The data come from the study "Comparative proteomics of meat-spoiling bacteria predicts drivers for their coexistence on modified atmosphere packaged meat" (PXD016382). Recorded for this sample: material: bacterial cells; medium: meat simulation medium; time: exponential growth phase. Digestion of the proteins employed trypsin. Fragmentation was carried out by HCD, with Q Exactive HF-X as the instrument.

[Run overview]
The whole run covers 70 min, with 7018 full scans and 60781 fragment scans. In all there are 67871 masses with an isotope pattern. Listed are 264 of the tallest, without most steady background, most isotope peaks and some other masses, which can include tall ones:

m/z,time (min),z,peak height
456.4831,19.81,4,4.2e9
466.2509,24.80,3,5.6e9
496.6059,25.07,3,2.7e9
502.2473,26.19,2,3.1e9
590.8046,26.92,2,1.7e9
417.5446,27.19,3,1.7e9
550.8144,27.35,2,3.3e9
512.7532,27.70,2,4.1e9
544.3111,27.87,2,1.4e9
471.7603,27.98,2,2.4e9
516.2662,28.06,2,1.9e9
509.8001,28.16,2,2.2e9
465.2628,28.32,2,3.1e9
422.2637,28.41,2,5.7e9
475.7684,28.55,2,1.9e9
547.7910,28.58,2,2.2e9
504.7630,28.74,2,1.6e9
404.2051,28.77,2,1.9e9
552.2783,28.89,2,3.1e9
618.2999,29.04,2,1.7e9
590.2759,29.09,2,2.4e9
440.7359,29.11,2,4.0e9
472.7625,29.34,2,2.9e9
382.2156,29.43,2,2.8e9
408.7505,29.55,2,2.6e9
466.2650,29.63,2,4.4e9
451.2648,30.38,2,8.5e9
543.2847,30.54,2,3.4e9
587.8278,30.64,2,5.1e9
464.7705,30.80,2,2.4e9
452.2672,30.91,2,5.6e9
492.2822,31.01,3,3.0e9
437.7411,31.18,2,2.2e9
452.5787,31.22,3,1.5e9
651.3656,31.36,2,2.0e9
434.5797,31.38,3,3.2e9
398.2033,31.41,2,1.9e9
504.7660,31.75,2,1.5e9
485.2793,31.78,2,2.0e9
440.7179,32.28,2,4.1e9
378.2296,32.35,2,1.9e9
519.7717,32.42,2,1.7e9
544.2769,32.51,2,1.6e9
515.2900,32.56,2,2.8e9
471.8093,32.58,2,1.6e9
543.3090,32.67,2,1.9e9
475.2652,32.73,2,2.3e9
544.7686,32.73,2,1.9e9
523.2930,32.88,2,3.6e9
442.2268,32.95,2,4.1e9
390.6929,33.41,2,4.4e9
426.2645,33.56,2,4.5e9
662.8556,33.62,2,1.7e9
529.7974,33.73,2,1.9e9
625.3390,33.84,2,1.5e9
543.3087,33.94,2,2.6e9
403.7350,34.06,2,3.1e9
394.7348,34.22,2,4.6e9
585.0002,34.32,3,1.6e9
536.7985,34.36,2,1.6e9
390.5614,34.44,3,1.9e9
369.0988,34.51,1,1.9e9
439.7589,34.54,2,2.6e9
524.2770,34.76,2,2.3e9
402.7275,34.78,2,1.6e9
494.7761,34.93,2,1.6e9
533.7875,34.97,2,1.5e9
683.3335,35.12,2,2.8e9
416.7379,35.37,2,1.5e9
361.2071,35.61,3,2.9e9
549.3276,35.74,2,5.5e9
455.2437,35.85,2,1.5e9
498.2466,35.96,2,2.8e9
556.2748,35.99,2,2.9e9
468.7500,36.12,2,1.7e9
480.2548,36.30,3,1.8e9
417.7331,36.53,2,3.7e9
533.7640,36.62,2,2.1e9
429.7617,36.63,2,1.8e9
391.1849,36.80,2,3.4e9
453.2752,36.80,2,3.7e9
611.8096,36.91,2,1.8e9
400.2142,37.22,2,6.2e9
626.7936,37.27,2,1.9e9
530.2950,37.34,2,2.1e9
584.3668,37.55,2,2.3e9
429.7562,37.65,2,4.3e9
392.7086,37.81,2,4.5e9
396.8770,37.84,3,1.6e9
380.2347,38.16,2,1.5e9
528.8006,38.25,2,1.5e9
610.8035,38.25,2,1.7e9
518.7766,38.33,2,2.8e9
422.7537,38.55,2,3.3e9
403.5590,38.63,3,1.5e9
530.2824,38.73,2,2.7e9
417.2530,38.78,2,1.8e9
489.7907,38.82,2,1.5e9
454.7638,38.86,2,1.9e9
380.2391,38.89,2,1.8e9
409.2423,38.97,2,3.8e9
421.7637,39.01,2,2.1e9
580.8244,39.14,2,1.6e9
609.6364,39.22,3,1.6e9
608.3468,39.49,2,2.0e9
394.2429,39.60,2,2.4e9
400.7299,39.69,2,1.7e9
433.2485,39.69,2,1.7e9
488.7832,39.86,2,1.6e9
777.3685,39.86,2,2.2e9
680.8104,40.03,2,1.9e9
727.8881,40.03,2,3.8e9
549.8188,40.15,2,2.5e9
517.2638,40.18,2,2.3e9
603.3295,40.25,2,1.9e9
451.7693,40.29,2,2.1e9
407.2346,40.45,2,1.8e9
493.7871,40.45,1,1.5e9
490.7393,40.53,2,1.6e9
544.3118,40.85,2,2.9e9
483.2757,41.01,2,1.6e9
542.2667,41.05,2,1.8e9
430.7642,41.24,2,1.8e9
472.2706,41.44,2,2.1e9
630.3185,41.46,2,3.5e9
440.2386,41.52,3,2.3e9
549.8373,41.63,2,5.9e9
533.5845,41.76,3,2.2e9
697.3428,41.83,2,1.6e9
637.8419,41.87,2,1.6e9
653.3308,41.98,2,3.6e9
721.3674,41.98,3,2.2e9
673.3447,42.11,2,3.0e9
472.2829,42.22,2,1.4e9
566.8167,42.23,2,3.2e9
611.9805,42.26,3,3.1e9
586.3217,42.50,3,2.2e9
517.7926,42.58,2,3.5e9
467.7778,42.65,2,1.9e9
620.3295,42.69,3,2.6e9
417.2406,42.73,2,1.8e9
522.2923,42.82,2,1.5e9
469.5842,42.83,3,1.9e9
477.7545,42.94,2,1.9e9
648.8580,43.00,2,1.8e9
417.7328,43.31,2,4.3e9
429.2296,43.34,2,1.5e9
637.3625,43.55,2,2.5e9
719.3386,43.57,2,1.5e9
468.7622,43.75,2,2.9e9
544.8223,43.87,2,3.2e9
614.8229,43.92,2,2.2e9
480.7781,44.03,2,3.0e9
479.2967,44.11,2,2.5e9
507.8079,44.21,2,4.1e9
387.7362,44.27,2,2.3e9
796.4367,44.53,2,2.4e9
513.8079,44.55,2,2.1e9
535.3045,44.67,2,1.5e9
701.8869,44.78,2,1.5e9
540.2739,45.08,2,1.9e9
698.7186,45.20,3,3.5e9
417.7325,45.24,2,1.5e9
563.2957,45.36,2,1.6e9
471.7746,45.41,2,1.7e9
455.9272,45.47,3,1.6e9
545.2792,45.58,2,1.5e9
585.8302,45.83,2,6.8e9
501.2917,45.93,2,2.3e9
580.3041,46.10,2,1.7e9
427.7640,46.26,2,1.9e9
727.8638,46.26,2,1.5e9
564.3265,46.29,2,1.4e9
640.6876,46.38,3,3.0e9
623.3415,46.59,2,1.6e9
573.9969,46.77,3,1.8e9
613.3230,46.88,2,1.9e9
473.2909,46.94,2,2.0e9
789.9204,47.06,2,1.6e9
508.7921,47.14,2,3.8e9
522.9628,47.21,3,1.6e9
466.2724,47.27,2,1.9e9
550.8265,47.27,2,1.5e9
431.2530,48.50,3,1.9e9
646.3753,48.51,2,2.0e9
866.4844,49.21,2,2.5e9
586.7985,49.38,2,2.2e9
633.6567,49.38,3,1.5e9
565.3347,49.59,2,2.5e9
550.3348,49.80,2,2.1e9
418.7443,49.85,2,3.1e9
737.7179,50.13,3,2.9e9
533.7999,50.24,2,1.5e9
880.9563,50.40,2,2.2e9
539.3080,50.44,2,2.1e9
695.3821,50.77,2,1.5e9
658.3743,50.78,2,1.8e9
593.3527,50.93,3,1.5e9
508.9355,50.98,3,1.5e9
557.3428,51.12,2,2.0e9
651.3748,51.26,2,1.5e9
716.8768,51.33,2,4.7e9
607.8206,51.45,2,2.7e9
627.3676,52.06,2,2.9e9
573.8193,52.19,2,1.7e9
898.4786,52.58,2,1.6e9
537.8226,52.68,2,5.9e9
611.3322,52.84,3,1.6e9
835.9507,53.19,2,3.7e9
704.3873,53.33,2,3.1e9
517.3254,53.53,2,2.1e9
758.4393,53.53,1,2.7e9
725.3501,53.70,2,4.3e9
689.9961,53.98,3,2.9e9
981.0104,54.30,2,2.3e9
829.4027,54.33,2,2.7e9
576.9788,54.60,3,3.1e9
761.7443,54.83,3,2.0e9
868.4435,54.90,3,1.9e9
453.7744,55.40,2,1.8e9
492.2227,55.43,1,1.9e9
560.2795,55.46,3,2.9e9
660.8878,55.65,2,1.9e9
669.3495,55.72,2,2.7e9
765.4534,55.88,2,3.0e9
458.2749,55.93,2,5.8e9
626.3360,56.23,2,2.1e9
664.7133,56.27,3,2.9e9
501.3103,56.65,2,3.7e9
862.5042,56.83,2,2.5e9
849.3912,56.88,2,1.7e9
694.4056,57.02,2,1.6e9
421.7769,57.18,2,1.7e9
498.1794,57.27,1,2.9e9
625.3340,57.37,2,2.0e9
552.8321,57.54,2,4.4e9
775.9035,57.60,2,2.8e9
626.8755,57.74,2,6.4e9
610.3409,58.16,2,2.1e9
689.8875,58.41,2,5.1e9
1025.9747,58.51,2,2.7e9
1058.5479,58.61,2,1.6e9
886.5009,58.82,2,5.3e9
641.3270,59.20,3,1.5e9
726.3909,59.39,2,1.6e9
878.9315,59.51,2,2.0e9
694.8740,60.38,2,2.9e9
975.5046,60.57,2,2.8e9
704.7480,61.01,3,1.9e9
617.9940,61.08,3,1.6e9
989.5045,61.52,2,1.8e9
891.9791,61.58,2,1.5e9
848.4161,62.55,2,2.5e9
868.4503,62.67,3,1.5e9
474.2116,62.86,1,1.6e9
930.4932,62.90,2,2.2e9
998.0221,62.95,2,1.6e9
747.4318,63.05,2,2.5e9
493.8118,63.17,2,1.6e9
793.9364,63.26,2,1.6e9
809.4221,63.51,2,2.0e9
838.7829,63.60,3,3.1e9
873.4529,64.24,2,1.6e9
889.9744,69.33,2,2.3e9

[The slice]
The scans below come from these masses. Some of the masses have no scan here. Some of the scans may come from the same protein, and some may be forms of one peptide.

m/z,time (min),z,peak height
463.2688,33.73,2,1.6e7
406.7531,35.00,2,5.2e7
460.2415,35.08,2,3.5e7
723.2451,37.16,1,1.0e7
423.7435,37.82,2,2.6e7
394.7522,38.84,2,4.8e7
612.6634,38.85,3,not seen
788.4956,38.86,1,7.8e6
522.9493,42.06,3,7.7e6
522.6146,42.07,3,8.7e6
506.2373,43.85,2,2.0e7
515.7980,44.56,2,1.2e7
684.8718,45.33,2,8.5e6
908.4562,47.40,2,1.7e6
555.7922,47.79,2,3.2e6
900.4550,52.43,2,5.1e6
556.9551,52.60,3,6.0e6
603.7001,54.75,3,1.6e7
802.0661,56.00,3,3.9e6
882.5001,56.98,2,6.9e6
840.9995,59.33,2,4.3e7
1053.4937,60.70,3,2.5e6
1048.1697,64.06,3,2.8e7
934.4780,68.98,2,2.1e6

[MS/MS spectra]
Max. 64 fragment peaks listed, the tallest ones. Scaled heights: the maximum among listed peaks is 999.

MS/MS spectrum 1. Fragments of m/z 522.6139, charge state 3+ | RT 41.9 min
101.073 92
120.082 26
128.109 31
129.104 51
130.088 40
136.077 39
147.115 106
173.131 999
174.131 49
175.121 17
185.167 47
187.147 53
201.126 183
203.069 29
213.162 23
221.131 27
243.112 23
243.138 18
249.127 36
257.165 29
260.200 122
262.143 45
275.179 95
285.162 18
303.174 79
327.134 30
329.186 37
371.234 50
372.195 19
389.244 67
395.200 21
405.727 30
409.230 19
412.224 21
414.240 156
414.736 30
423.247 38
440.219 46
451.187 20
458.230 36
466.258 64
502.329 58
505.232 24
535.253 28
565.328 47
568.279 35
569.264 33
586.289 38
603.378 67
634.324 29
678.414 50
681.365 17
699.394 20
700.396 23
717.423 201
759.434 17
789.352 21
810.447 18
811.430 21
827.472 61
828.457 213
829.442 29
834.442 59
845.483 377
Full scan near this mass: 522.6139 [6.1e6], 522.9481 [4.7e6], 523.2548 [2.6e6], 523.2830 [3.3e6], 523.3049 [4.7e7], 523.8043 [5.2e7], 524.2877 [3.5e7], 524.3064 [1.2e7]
Possible identities:
#1 IPADDNYVLVGPHR: 90%
Peak labels: [(136.077, "Y immonium"), (175.121, "y1"), (389.244, "y7^2"), (409.230, "y3"), (466.258, "y4"), (565.328, "y5"), (634.324, "y11-NH3^2"), (678.414, "y6"), (789.352, "b7")]
Looks chimeric with: SIQNTLEIK (2+, m/z 523.30): y1 147.115, b2 201.126, y2 260.200, b3 329.186, y4 502.329, y5 603.378, y6 717.423, y7 845.483

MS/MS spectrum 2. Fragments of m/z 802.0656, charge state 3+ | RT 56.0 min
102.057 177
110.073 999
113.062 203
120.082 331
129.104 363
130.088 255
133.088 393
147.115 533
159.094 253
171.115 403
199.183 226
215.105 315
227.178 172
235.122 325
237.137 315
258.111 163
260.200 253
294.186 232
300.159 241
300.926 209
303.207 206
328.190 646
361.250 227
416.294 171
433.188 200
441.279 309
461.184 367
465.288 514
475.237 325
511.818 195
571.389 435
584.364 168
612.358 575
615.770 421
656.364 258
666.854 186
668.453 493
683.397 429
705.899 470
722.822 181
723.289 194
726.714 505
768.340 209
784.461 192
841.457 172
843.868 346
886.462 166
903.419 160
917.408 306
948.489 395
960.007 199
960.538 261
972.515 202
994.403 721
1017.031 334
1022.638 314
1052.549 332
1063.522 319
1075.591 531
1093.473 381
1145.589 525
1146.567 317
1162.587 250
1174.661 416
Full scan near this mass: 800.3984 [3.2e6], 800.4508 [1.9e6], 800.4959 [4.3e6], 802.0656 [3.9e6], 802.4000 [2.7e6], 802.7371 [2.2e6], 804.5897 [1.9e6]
Possible identities:
#1 [Gln->pyro-Glu]-QDPHFDGVDVHVDQNFPLTIK: 99%
Peak labels: [(110.073, "H immonium"), (120.082, "F immonium"), (129.104, "y1-H2O"), (130.088, "y1-NH3"), (147.115, "y1"), (260.200, "y2"), (361.250, "y3"), (433.188, "a4"), (461.184, "b4"), (571.389, "y5"), (615.770, "b11^2"), (656.364, "y11^2"), (705.899, "y12^2"), (722.822, "b13^2"), (723.289, "b6"), (726.714, "y19^3"), (841.457, "y15^2"), (843.868, "b15^2"), (917.408, "b16^2"), (972.515, "y17^2"), (994.403, "b9"), (1075.591, "y9"), (1093.473, "b10"), (1174.661, "y10")]
Looks chimeric with: DVLLVDPM[Oxidation]LATGGSAK (2+, m/z 801.94): b2 215.105, b3 328.190, b4 441.279, y10 948.489, y11 1063.522, y12 1162.587

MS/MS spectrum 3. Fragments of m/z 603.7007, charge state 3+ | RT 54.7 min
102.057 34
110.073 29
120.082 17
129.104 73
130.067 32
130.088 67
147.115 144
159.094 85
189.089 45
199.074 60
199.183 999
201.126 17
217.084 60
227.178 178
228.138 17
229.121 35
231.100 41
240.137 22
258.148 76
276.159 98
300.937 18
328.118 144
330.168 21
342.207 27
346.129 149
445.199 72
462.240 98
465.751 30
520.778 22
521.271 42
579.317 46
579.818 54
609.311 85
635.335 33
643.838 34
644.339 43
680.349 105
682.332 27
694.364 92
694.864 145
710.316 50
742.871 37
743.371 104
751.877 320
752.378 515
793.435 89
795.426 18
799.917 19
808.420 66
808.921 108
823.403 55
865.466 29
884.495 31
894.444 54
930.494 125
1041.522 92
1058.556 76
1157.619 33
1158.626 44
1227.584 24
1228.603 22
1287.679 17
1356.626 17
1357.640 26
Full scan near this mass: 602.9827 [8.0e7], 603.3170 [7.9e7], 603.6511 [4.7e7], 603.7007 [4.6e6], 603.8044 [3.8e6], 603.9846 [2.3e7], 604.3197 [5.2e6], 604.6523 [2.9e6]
Possible identities: no reliable match

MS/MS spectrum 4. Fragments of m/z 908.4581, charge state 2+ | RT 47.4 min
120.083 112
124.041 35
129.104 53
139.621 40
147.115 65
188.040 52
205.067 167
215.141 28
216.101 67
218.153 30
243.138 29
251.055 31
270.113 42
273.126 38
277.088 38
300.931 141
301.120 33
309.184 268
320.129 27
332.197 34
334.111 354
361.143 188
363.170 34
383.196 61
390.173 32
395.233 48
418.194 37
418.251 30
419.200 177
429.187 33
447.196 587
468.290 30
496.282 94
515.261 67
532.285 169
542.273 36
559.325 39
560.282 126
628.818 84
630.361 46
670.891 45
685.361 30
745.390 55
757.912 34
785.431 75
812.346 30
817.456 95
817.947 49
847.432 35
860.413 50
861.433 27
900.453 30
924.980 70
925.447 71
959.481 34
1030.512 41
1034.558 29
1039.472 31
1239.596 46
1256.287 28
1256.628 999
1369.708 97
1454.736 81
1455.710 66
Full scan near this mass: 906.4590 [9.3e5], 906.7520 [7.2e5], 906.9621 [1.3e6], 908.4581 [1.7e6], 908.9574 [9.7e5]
Possible identities:
#1 GM[Oxidation]EIIPEAVDDANINAK: 99%
Peak labels: [(129.104, "y1-H2O"), (147.115, "y1"), (205.067, "b2"), (215.141, "internal-EI-CO"), (218.153, "y2"), (243.138, "internal-EI"), (270.113, "b3-CH4SO"), (277.088, "internal-M[Oxidation]E"), (301.120, "internal-DAN"), (332.197, "y3"), (334.111, "b3"), (383.196, "b4-CH4SO"), (390.173, "internal-M[Oxidation]EI"), (419.200, "a4"), (429.187, "b4-H2O"), (447.196, "b4"), (496.282, "b5-CH4SO"), (532.285, "a5"), (542.273, "b5-H2O"), (559.325, "y5"), (560.282, "b5"), (628.818, "y12^2"), (630.361, "y6"), (685.361, "y13^2"), (745.390, "y7"), (860.413, "y8"), (959.481, "y9"), (1030.512, "y10"), (1239.596, "y12-NH3"), (1256.628, "y12"), (1369.708, "y13")]

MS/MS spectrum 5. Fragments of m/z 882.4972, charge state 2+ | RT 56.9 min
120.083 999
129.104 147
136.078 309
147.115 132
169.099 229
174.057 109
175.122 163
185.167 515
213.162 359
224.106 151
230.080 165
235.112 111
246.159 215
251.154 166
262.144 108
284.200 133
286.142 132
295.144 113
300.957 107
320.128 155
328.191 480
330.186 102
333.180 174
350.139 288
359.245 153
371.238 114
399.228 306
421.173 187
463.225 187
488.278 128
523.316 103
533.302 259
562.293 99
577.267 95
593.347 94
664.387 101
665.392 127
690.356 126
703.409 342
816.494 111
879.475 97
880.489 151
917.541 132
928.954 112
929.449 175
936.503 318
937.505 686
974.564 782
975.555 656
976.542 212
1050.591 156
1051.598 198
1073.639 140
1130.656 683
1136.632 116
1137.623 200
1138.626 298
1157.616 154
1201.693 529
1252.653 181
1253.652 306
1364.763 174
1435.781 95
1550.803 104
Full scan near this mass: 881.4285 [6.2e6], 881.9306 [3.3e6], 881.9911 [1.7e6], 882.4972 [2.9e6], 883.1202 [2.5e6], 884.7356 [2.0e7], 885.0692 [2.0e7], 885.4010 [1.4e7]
Possible identities:
#1 LVDAYAGVGTIGLSLADK with an M+1 precursor: 99%
Peak labels: [(129.104, "y1-H2O"), (136.078, "Y immonium"), (147.115, "y1"), (185.167, "a2"), (213.162, "b2"), (235.112, "internal-AY"), (262.144, "y2"), (284.200, "internal-IGL"), (286.142, "internal-VDA"), (328.191, "b3"), (333.180, "y3"), (350.139, "internal-DAY"), (399.228, "b4"), (533.302, "y5"), (562.293, "b5"), (690.356, "b7"), (703.409, "y7"), (816.494, "y8"), (917.541, "y9"), (974.564, "y10"), (1073.639, "y11"), (1130.656, "y12"), (1201.693, "y13"), (1364.763, "y14"), (1435.781, "y15")]

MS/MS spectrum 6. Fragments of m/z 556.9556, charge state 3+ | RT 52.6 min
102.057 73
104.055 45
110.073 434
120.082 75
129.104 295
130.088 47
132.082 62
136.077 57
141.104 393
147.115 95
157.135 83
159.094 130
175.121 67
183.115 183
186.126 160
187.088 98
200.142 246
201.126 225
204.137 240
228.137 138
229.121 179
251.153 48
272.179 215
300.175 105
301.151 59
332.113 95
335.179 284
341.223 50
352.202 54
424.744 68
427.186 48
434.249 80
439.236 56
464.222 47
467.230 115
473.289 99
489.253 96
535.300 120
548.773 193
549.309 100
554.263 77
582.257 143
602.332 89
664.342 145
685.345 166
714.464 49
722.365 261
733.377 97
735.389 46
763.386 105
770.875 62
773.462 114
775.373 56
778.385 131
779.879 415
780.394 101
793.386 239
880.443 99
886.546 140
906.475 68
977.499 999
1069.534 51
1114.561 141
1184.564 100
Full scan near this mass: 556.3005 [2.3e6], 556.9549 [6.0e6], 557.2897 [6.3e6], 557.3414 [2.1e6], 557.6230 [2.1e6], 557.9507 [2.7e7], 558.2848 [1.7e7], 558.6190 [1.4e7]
Possible identities:
#1 LWGKDYIEETVMGK: 99%
Peak labels: [(102.057, "E immonium"), (104.055, "M immonium"), (129.104, "y1-H2O"), (130.088, "y1-NH3"), (136.077, "Y immonium"), (147.115, "y1"), (159.094, "W immonium"), (186.126, "y2-H2O"), (204.137, "y2"), (272.179, "a2"), (300.175, "b2"), (335.179, "y3"), (434.249, "y4"), (464.222, "internal-GKDY"), (535.300, "y5"), (664.342, "y6"), (685.345, "y12^2"), (735.389, "a6"), (763.386, "b6"), (775.373, "y7-H2O"), (778.385, "y13^2"), (793.386, "y7"), (906.475, "y8"), (1069.534, "y9"), (1184.564, "y10")]

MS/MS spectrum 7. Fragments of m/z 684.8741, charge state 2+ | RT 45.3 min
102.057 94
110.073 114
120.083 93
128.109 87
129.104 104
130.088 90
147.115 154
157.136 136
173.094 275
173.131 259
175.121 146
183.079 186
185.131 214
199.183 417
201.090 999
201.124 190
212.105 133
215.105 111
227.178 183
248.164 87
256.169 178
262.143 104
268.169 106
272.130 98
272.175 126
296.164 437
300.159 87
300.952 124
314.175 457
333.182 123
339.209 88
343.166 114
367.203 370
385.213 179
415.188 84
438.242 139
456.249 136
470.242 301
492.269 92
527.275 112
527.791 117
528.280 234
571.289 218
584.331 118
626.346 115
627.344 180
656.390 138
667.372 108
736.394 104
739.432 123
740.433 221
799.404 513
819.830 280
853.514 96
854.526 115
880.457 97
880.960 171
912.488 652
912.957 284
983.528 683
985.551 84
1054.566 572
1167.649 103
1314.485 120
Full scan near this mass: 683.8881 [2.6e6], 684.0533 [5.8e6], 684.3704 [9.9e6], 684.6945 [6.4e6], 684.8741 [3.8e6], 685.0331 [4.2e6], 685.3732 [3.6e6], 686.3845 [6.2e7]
Possible identities:
#1 EALAALDLTHADK with an M+1 precursor: 99%
Peak labels: [(102.057, "a1"), (110.073, "H immonium"), (129.104, "y1-H2O"), (130.088, "y1-NH3"), (147.115, "y1"), (157.136, "internal-AL-CO"), (173.094, "a2"), (183.079, "b2-H2O"), (185.131, "internal-AL"), (201.090, "b2"), (256.169, "internal-ALA"), (262.143, "y2"), (296.164, "b3-H2O"), (300.159, "internal-ALD"), (314.175, "b3"), (333.182, "y3"), (367.203, "b4-H2O"), (385.213, "b4"), (438.242, "b5-H2O"), (456.249, "b5"), (470.242, "y4"), (492.269, "y9^2"), (527.791, "y10^2"), (571.289, "y5"), (584.331, "y11^2"), (799.404, "y7"), (912.488, "y8"), (983.528, "y9"), (1054.566, "y10"), (1167.649, "y11")]

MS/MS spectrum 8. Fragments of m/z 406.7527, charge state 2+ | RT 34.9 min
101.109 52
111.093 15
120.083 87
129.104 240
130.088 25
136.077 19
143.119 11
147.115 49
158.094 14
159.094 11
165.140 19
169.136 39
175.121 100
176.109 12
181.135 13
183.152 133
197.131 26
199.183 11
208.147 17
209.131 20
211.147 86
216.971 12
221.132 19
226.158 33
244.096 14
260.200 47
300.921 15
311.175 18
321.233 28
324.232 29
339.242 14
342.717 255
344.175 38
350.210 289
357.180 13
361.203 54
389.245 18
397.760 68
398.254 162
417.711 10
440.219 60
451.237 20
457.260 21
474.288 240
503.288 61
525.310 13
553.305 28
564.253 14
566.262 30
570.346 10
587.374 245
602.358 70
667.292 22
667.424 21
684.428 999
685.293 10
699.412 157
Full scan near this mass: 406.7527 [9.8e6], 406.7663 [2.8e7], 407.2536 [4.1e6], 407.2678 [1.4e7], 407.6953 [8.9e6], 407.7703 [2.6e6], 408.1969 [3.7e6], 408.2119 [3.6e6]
Possible identities:
#1 IPVNELK: 99%
Peak labels: [(101.109, "K immonium"), (129.104, "y1-H2O"), (130.088, "y1-NH3"), (147.115, "y1"), (183.152, "a2"), (211.147, "b2"), (260.200, "y2"), (311.175, "internal-PVN"), (350.210, "y6^2"), (357.180, "internal-NEL"), (389.245, "y3"), (440.219, "internal-PVNE"), (503.288, "y4"), (525.310, "a5"), (553.305, "b5"), (602.358, "y5"), (699.412, "y6")]

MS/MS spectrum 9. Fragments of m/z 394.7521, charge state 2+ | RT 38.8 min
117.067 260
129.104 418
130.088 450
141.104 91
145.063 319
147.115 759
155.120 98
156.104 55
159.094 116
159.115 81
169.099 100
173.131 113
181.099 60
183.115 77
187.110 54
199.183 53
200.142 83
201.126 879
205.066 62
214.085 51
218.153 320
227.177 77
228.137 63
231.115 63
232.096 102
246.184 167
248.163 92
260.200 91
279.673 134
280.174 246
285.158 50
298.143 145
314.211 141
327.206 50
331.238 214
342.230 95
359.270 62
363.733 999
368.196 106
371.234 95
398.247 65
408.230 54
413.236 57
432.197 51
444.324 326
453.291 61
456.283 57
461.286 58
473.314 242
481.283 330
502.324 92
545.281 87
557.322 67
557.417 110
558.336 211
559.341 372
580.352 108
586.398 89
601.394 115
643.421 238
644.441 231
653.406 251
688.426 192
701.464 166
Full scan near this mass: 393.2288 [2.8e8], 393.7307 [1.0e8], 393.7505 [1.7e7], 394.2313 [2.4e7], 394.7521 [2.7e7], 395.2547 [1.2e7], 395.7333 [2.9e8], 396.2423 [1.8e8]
Possible identities:
#1 SGSLLIAK: 99%
Peak labels: [(117.067, "a2"), (129.104, "y1-H2O"), (130.088, "y1-NH3"), (145.063, "b2"), (147.115, "y1"), (200.142, "y2-H2O"), (201.126, "y2-NH3"), (214.085, "b3-H2O"), (218.153, "y2"), (232.096, "b3"), (314.211, "y3-NH3"), (331.238, "y3"), (342.230, "y7-H2O^2"), (371.234, "internal-GSLL"), (444.324, "y4"), (644.441, "y6"), (701.464, "y7")]
Looks chimeric with: M[Oxidation]GLNLVK (2+, m/z 395.73): b2 205.066, y2 246.184, y3 359.270, b4 432.197, y4 473.314, b5 545.281, y5 586.398, y6 643.421

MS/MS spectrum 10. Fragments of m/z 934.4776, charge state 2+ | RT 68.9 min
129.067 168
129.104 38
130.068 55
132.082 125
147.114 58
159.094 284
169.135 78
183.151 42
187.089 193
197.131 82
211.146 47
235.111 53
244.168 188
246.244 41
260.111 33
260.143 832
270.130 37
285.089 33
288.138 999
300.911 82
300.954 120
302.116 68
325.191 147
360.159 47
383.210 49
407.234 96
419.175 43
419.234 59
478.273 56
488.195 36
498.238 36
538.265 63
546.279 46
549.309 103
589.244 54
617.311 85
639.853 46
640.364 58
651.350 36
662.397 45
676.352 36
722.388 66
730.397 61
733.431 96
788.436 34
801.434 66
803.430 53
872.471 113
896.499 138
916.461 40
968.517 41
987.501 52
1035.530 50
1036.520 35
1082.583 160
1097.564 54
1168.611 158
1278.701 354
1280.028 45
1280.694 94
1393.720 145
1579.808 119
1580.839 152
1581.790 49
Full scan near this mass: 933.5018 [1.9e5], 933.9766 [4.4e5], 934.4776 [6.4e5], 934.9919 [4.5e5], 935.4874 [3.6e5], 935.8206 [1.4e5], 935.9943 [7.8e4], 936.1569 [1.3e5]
Possible identities:
#1 TWWDPVWYAIAAYPK with an M+1 precursor: 99%
Peak labels: [(129.104, "y1-H2O"), (147.114, "y1"), (159.094, "W immonium"), (169.135, "internal-PV-CO"), (197.131, "internal-PV"), (235.111, "internal-YA"), (244.168, "y2"), (260.143, "a2"), (270.130, "b2-H2O"), (288.138, "b2"), (302.116, "internal-WD"), (383.210, "internal-PVW"), (407.234, "y3"), (419.234, "internal-YAIA"), (478.273, "y4"), (488.195, "internal-WWD"), (498.238, "internal-WDPV"), (546.279, "internal-PVWY"), (549.309, "y5"), (589.244, "b4"), (617.311, "internal-PVWYA"), (639.853, "y11^2"), (662.397, "y6"), (730.397, "internal-PVWYAI"), (733.431, "y7"), (896.499, "y8"), (1082.583, "y9"), (1278.701, "y11"), (1393.720, "y12"), (1579.808, "y13")]

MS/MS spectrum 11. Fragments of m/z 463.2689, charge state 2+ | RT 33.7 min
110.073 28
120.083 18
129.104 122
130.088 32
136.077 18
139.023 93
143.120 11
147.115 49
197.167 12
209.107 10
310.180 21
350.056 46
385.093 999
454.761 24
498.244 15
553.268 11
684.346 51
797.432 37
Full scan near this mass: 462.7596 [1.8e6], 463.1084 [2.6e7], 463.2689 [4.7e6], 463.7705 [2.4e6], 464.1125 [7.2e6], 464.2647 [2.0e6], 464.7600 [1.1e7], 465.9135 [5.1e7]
Possible identities:
#1 KLSVGMYK: 90%
Peak labels: [(129.104, "y1-H2O"), (130.088, "y1-NH3"), (136.077, "Y immonium"), (147.115, "y1"), (310.180, "y2"), (498.244, "y4"), (684.346, "y6"), (797.432, "y7")]

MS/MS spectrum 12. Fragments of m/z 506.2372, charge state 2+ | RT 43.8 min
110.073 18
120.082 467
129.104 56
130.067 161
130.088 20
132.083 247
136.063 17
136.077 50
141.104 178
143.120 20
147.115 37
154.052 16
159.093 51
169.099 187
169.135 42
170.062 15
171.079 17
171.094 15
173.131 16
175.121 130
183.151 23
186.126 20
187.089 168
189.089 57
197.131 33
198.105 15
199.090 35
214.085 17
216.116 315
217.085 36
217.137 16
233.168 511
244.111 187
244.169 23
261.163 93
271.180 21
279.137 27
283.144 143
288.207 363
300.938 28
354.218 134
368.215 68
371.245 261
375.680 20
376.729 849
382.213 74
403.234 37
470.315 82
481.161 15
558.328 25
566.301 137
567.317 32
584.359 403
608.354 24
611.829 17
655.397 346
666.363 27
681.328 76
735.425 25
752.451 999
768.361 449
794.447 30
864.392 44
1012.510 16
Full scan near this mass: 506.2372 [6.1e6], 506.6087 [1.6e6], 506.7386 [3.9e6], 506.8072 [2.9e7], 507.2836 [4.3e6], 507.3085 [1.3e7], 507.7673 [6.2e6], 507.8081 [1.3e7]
Possible identities:
#1 GWSDYDLR: 99%
Peak labels: [(136.077, "Y immonium"), (159.093, "W immonium"), (175.121, "y1"), (216.116, "a2"), (244.111, "b2"), (271.180, "y2-NH3"), (288.207, "y2"), (375.680, "y6-H2O^2"), (403.234, "y3"), (481.161, "internal-SDYD"), (566.301, "y4"), (681.328, "y5"), (768.361, "y6")]
Looks chimeric with: FLPANVPVR (2+, m/z 506.81): b2 261.163, y3 371.245, y4 470.315, y5 584.359, y6 655.397, y7 752.451

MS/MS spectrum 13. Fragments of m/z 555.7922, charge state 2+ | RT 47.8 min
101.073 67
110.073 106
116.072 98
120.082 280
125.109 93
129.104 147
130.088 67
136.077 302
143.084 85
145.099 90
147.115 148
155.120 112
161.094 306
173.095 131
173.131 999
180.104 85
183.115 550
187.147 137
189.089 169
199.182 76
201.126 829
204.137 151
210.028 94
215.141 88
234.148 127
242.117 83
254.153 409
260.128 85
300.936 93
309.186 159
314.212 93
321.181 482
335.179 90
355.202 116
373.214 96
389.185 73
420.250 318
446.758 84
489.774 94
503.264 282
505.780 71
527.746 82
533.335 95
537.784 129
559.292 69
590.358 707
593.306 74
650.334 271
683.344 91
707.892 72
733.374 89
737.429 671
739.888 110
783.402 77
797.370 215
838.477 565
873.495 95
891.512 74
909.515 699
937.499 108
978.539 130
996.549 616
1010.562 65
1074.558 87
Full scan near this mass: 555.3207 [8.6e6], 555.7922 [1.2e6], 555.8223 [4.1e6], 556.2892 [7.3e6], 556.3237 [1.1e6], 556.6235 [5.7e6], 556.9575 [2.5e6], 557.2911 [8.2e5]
Possible identities:
#1 SLIM[Oxidation]FPSGSR: 90%
Peak labels: [(120.082, "F immonium"), (173.131, "a2"), (183.115, "b2-H2O"), (201.126, "b2"), (242.117, "internal-PSG"), (314.212, "b3"), (389.185, "y4-NH3"), (503.264, "y5"), (650.334, "y6"), (733.374, "y7-CH4SO"), (797.370, "y7")]

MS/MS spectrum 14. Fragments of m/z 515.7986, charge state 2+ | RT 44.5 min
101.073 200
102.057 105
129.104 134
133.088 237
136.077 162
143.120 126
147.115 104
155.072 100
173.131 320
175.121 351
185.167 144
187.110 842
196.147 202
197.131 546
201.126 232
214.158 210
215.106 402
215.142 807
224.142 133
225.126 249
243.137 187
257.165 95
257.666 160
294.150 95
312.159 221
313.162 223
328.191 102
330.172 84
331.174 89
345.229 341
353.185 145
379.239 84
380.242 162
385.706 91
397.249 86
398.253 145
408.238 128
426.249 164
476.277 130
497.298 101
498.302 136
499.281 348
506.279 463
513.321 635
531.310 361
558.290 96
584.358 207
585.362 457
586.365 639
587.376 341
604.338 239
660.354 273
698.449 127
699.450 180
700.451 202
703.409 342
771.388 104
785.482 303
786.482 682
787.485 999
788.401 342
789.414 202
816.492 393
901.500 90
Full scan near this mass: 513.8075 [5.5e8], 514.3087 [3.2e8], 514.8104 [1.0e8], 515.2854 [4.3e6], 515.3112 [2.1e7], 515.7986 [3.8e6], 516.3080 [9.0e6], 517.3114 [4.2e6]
Possible identities:
#1 DVLVQSLEK: 99%
Peak labels: [(101.073, "Q immonium"), (102.057, "E immonium"), (129.104, "y1-H2O"), (147.115, "y1"), (187.110, "a2"), (215.106, "b2"), (328.191, "b3"), (476.277, "y4"), (604.338, "y5"), (703.409, "y6"), (816.492, "y7")]

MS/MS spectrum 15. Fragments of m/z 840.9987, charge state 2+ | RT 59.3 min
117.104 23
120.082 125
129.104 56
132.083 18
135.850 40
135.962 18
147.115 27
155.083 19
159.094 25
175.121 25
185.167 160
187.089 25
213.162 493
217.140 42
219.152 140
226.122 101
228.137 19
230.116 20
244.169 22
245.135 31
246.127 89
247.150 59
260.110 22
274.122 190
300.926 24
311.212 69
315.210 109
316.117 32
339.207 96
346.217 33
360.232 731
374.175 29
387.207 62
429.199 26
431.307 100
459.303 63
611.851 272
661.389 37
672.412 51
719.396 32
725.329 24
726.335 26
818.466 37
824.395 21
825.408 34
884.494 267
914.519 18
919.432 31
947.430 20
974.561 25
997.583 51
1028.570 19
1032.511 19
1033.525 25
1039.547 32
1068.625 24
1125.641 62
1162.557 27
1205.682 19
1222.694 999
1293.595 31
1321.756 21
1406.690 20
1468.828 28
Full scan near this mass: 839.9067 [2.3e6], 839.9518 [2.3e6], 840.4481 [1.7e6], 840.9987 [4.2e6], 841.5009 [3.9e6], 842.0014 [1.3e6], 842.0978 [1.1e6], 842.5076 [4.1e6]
Possible identities:
#1 IVFVPGALPDEVAVVR: 99%
Peak labels: [(120.082, "F immonium"), (155.083, "internal-PG"), (175.121, "y1"), (185.167, "a2"), (213.162, "b2"), (226.122, "internal-PGA"), (339.207, "internal-PGAL"), (346.217, "internal-VFV"), (360.232, "b3"), (431.307, "a4"), (459.303, "b4"), (611.851, "y12^2"), (661.389, "y13^2"), (672.412, "y6"), (884.494, "y8"), (997.583, "y9"), (1068.625, "y10"), (1125.641, "y11"), (1222.694, "y12"), (1321.756, "y13"), (1468.828, "y14")]

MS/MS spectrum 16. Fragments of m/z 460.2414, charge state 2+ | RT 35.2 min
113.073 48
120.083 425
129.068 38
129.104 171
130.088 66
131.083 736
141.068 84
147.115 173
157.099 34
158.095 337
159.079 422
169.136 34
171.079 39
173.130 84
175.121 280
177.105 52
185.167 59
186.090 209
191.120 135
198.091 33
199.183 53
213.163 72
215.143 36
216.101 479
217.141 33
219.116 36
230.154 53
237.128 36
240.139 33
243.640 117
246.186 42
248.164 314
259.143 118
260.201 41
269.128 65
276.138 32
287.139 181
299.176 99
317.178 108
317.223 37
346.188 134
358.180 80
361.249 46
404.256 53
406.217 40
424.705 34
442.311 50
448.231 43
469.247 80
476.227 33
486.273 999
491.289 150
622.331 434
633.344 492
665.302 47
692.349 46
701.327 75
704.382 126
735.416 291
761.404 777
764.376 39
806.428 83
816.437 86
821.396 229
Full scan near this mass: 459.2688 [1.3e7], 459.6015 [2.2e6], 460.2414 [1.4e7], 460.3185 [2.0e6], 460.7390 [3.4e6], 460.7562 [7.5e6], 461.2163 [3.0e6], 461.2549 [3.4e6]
Possible identities:
#1 SAGAFPVDR: 99%
Peak labels: [(120.083, "F immonium"), (129.068, "internal-AG"), (131.083, "a2"), (141.068, "b2-H2O"), (158.095, "y1-NH3"), (159.079, "b2"), (175.121, "y1"), (191.120, "internal-AF-CO"), (198.091, "b3-H2O"), (216.101, "b3"), (219.116, "internal-AF"), (243.640, "y4^2"), (259.143, "a4"), (269.128, "b4-H2O"), (276.138, "internal-GAF"), (287.139, "b4"), (317.178, "y5^2"), (469.247, "y4-NH3"), (486.273, "y4"), (633.344, "y5"), (704.382, "y6"), (761.404, "y7")]
Looks chimeric with: NAIMSSGIK (2+, m/z 460.76): y1 147.115, b2 186.090, y2 260.201, b3 299.176, y3 317.223, y4 404.256, y5 491.289, y6 622.331, y7 735.416

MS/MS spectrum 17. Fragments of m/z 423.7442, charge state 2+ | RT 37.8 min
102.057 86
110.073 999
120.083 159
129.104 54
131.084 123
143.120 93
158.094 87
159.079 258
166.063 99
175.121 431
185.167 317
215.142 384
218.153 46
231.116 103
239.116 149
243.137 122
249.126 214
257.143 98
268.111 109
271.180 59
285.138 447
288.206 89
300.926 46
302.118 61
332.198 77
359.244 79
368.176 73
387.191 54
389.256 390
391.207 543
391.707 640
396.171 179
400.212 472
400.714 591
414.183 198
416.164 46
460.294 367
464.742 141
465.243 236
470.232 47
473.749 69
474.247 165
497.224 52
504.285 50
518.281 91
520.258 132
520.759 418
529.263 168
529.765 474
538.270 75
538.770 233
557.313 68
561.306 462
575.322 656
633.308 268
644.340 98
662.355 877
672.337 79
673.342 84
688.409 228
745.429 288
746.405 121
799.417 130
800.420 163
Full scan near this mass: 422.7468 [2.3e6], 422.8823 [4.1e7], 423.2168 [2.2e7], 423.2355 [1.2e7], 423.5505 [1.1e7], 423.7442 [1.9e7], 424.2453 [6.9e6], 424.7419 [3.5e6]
Possible identities:
#1 TGLDTALR: 99%
Peak labels: [(131.084, "a2"), (158.094, "y1-NH3"), (159.079, "b2"), (175.121, "y1"), (271.180, "y2-NH3"), (288.206, "y2"), (359.244, "y3"), (387.191, "b4"), (460.294, "y4"), (470.232, "b5-H2O"), (557.313, "y5-H2O"), (575.322, "y5"), (688.409, "y6"), (745.429, "y7")]

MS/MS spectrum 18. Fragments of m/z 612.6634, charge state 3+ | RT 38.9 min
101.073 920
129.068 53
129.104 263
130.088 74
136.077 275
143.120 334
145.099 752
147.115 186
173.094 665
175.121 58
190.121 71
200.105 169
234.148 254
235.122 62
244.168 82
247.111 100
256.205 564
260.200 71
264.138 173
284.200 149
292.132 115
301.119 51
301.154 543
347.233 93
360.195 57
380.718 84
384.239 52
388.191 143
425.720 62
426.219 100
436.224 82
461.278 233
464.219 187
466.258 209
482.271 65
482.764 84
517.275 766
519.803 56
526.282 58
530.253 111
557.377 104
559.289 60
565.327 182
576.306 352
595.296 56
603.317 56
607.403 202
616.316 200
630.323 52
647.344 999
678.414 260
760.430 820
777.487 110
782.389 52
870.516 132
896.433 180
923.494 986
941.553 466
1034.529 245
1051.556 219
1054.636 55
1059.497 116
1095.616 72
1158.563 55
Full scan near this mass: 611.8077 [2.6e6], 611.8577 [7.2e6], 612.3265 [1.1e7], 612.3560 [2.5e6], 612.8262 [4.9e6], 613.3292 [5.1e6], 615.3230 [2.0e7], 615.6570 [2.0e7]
Relative to scan 1, the neutral mass is about 270.15 Da heavier. Recurring here: scan 1's y1, y4, y5 and y6. Shifted by that mass: scan 1's b7 to 1059.497 (b9 here).
Possible identities:
#1 NRIPADDNYVLVGPHR: 99%
Peak labels: [(136.077, "Y immonium"), (175.121, "y1"), (384.239, "b3"), (466.258, "y4"), (530.253, "b9^2"), (565.327, "y5"), (576.306, "y10-H2O^2"), (678.414, "y6"), (777.487, "y7"), (782.389, "b7"), (896.433, "b8"), (1059.497, "b9"), (1158.563, "b10")]
Looks chimeric with: TAQYLADNLSK (2+, m/z 612.33): y1 147.115, b2 173.094, y2 234.148, b3 301.154, y3 347.233, y4 461.278, b4 464.219, y6 647.344, y7 760.430, y8 923.494, y9 1051.556

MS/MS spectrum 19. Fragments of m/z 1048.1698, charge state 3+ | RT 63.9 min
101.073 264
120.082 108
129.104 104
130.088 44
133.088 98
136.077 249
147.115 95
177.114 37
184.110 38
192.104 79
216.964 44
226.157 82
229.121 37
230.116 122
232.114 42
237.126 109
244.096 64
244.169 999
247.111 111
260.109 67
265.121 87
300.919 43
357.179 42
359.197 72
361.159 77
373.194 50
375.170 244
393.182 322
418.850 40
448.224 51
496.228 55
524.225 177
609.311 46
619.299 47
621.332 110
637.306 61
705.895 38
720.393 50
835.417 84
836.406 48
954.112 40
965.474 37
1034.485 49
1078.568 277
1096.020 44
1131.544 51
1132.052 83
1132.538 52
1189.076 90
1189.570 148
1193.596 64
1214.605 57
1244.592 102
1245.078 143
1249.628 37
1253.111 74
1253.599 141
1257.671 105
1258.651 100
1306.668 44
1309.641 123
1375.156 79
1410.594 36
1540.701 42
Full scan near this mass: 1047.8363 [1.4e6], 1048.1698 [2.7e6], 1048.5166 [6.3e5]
Possible identities:
#1 YTQMIQDAFDQLDHEIDPNFVYVDPK with an M+1 precursor: 99%
Peak labels: [(101.073, "Q immonium"), (120.082, "F immonium"), (129.104, "y1-H2O"), (130.088, "y1-NH3"), (136.077, "Y immonium"), (147.115, "y1"), (226.157, "y2-H2O"), (229.121, "internal-LD"), (230.116, "internal-TQ"), (232.114, "internal-QM-CO"), (237.126, "a2"), (244.096, "internal-QD"), (244.169, "y2"), (247.111, "b2-H2O"), (260.109, "internal-QM"), (265.121, "b2"), (357.179, "internal-IQD"), (359.197, "y3"), (361.159, "internal-TQM"), (373.194, "internal-QMI"), (375.170, "b3-H2O"), (393.182, "b3"), (496.228, "a4"), (524.225, "b4"), (609.311, "a5"), (619.299, "b5-H2O"), (621.332, "y5"), (637.306, "b5"), (720.393, "y6"), (835.417, "y14-H2O^2"), (1078.568, "y9"), (1096.020, "y18^2"), (1131.544, "y19^2"), (1132.052, "y19^2+i"), (1189.076, "y20^2"), (1189.570, "y20^2+i"), (1193.596, "y10"), (1244.592, "y21-NH3^2"), (1253.111, "y21^2"), (1306.668, "y11"), (1309.641, "y22^2"), (1375.156, "y23^2")]

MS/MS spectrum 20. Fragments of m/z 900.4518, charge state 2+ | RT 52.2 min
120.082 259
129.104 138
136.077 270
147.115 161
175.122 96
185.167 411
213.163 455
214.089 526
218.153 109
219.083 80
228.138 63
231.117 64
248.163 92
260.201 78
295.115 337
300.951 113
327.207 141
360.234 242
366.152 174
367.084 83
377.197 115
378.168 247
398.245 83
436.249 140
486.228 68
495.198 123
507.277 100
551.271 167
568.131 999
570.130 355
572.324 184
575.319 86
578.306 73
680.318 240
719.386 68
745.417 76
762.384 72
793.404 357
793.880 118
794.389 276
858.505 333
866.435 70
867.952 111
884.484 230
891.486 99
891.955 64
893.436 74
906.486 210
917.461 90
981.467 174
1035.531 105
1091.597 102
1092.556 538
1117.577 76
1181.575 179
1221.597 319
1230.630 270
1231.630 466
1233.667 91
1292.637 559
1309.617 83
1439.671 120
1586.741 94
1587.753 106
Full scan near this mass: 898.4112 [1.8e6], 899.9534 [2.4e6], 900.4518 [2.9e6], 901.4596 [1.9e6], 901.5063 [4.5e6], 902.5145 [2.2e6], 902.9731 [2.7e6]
Possible identities:
#1 VIFM[Oxidation]AEGEILEDSTTK with an M+1 precursor: 90%
Peak labels: [(120.082, "F immonium"), (129.104, "y1-H2O"), (147.115, "y1"), (185.167, "a2"), (213.163, "b2"), (248.163, "y2"), (360.234, "b3"), (366.152, "internal-FM[Oxidation]A"), (436.249, "y4"), (495.198, "internal-FM[Oxidation]AE"), (551.271, "y5"), (578.306, "b5"), (680.318, "y6"), (793.404, "y7"), (793.880, "y14^2"), (867.952, "parent-CH4SO^2"), (906.486, "y8"), (1035.531, "y9"), (1092.556, "y10"), (1221.597, "y11"), (1230.630, "b11-H2O"), (1231.630, "b11-H2O+i"), (1292.637, "y12"), (1439.671, "y13"), (1586.741, "y14"), (1587.753, "y14+i")]

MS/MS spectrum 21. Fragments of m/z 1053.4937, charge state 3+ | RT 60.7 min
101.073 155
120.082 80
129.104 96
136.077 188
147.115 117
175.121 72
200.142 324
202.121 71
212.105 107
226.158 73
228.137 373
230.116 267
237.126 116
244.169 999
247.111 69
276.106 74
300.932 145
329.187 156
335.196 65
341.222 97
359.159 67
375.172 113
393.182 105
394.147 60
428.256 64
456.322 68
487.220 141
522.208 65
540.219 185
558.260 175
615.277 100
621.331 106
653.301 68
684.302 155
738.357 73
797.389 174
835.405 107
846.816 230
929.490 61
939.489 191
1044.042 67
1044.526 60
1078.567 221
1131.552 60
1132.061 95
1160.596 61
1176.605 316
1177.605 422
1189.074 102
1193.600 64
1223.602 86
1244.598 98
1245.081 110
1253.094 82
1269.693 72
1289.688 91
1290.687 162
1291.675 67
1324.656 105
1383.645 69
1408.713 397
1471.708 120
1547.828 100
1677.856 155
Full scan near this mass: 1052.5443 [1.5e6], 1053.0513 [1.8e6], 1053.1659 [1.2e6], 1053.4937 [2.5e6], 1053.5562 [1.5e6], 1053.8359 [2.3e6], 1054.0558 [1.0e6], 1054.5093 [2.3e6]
Possible identities:
#1 YTQM[Oxidation]IQDAFDQLDHEIDPNFVYVDPK with an M+1 precursor: 55%
#2 YTQM[Oxidation]IQ[Deamidated]DAFDQLDHEIDPNFVYVDPK: 35%
#3 another sequence or form: 10%
The extra dalton could be deamidation or an isotope peak.
Peak labels (best match): [(101.073, "Q immonium"), (120.082, "F immonium"), (129.104, "y1-H2O"), (136.077, "Y immonium"), (147.115, "y1"), (226.158, "y2-H2O"), (237.126, "a2"), (244.169, "y2"), (247.111, "b2-H2O"), (375.172, "b3-H2O"), (393.182, "b3"), (522.208, "b4-H2O"), (540.219, "b4"), (621.331, "y5"), (653.301, "b5"), (835.405, "y14-H2O^2"), (1078.567, "y9"), (1131.552, "y19^2"), (1132.061, "y19^2+i"), (1189.074, "y20^2"), (1193.600, "y10"), (1253.094, "y21^2")]

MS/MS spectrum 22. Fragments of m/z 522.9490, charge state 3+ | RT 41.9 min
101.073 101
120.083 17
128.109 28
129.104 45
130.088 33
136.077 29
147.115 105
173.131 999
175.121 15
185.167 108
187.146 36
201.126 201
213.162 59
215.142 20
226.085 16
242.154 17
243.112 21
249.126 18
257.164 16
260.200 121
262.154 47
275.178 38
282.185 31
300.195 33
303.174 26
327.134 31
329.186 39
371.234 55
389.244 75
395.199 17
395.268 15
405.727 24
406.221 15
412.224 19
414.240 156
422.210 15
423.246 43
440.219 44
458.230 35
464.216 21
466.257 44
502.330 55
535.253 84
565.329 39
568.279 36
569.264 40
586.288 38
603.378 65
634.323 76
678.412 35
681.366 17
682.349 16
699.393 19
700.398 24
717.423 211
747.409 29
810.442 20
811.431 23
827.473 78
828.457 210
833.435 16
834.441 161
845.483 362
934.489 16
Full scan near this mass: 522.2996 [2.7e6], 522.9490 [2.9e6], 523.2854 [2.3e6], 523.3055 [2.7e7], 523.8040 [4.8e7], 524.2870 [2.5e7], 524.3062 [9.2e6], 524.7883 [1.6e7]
Possible identities:
#1 IPADDNYVLVGPHR with an M+1 precursor: 80%
#2 another sequence or form: 20%
Peak labels: [(136.077, "Y immonium"), (175.121, "y1"), (282.185, "b3"), (389.244, "y7^2"), (466.257, "y4"), (565.329, "y5"), (678.412, "y6")]

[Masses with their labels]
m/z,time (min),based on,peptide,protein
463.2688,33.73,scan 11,KLSVGMYK,rlmD
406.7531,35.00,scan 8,IPVNELK,1-acyl-sn-glycerol-3-phosphate acyltransferase (A0ABS7V4L1)
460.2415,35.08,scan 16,SAGAFPVDR,1-acyl-sn-glycerol-3-phosphate acyltransferase (A0ABS7V4L1)
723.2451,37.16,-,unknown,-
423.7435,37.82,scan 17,TGLDTALR,rlmD
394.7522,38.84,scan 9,SGSLLIAK,1-acyl-sn-glycerol-3-phosphate acyltransferase (A0ABS7V4L1)
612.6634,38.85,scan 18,NRIPADDNYVLVGPHR,1-acyl-sn-glycerol-3-phosphate acyltransferase (A0ABS7V4L1)
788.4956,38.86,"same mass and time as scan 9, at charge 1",SGSLLIAK,1-acyl-sn-glycerol-3-phosphate acyltransferase (A0ABS7V4L1)
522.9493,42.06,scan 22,IPADDNYVLVGPHR with an M+1 precursor (uncertain),"1-acyl-sn-glycerol-3-phosphate acyltransferase (A0ABS7V4L1), if the peptide is right"
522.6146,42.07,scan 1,IPADDNYVLVGPHR,1-acyl-sn-glycerol-3-phosphate acyltransferase (A0ABS7V4L1)
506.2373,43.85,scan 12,GWSDYDLR,rlmD
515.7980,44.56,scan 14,DVLVQSLEK,rlmD
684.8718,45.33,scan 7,EALAALDLTHADK with an M+1 precursor,rlmD
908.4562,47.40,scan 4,GM[Oxidation]EIIPEAVDDANINAK,rlmD
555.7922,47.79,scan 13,SLIM[Oxidation]FPSGSR,1-acyl-sn-glycerol-3-phosphate acyltransferase (A0ABS7V4L1)
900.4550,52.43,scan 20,VIFM[Oxidation]AEGEILEDSTTK with an M+1 precursor,Glutamate transport ATP-binding protein (A0ABP2BC05)
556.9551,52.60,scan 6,LWGKDYIEETVMGK,rlmD
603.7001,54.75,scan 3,unknown,-
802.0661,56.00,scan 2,[Gln->pyro-Glu]-QDPHFDGVDVHVDQNFPLTIK,rlmD
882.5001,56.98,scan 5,LVDAYAGVGTIGLSLADK with an M+1 precursor,rlmD
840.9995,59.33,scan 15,IVFVPGALPDEVAVVR,rlmD (or a close relative)
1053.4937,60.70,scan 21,YTQM[Oxidation]IQDAFDQLDHEIDPNFVYVDPK with an M+1 precursor (uncertain),1-acyl-sn-glycerol-3-phosphate acyltransferase (A0ABS7V4L1)
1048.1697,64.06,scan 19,YTQMIQDAFDQLDHEIDPNFVYVDPK with an M+1 precursor,1-acyl-sn-glycerol-3-phosphate acyltransferase (A0ABS7V4L1)
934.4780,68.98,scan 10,TWWDPVWYAIAAYPK with an M+1 precursor,1-acyl-sn-glycerol-3-phosphate acyltransferase (A0ABS7V4L1)

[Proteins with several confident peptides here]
- Scans 1, 8, 9, 10, 13, 16, 18, 19 and 21: 8 peptides of 1-acyl-sn-glycerol-3-phosphate acyltransferase (KIJ07_06535, A0ABS7V4L1). These scans cover residues 28-58, 80-88, 98-104, 109-118, 125-132 and 182-207 of its 211 residues. Scan 22 may belong here too.
- Scans 2, 4, 5, 6, 7, 11, 12, 14, 15 and 17: 10 peptides of 23S rRNA (Uracil(1939)-C(5))-methyltransferase RlmD (rlmD, A0AB35G1U5). These scans cover residues 38-58, 74-89, 142-150, 155-162, 187-194, 306-319, 342-372, 378-394 and 432-439 of its 498 residues. 1 of the peptides could also come from a close relative.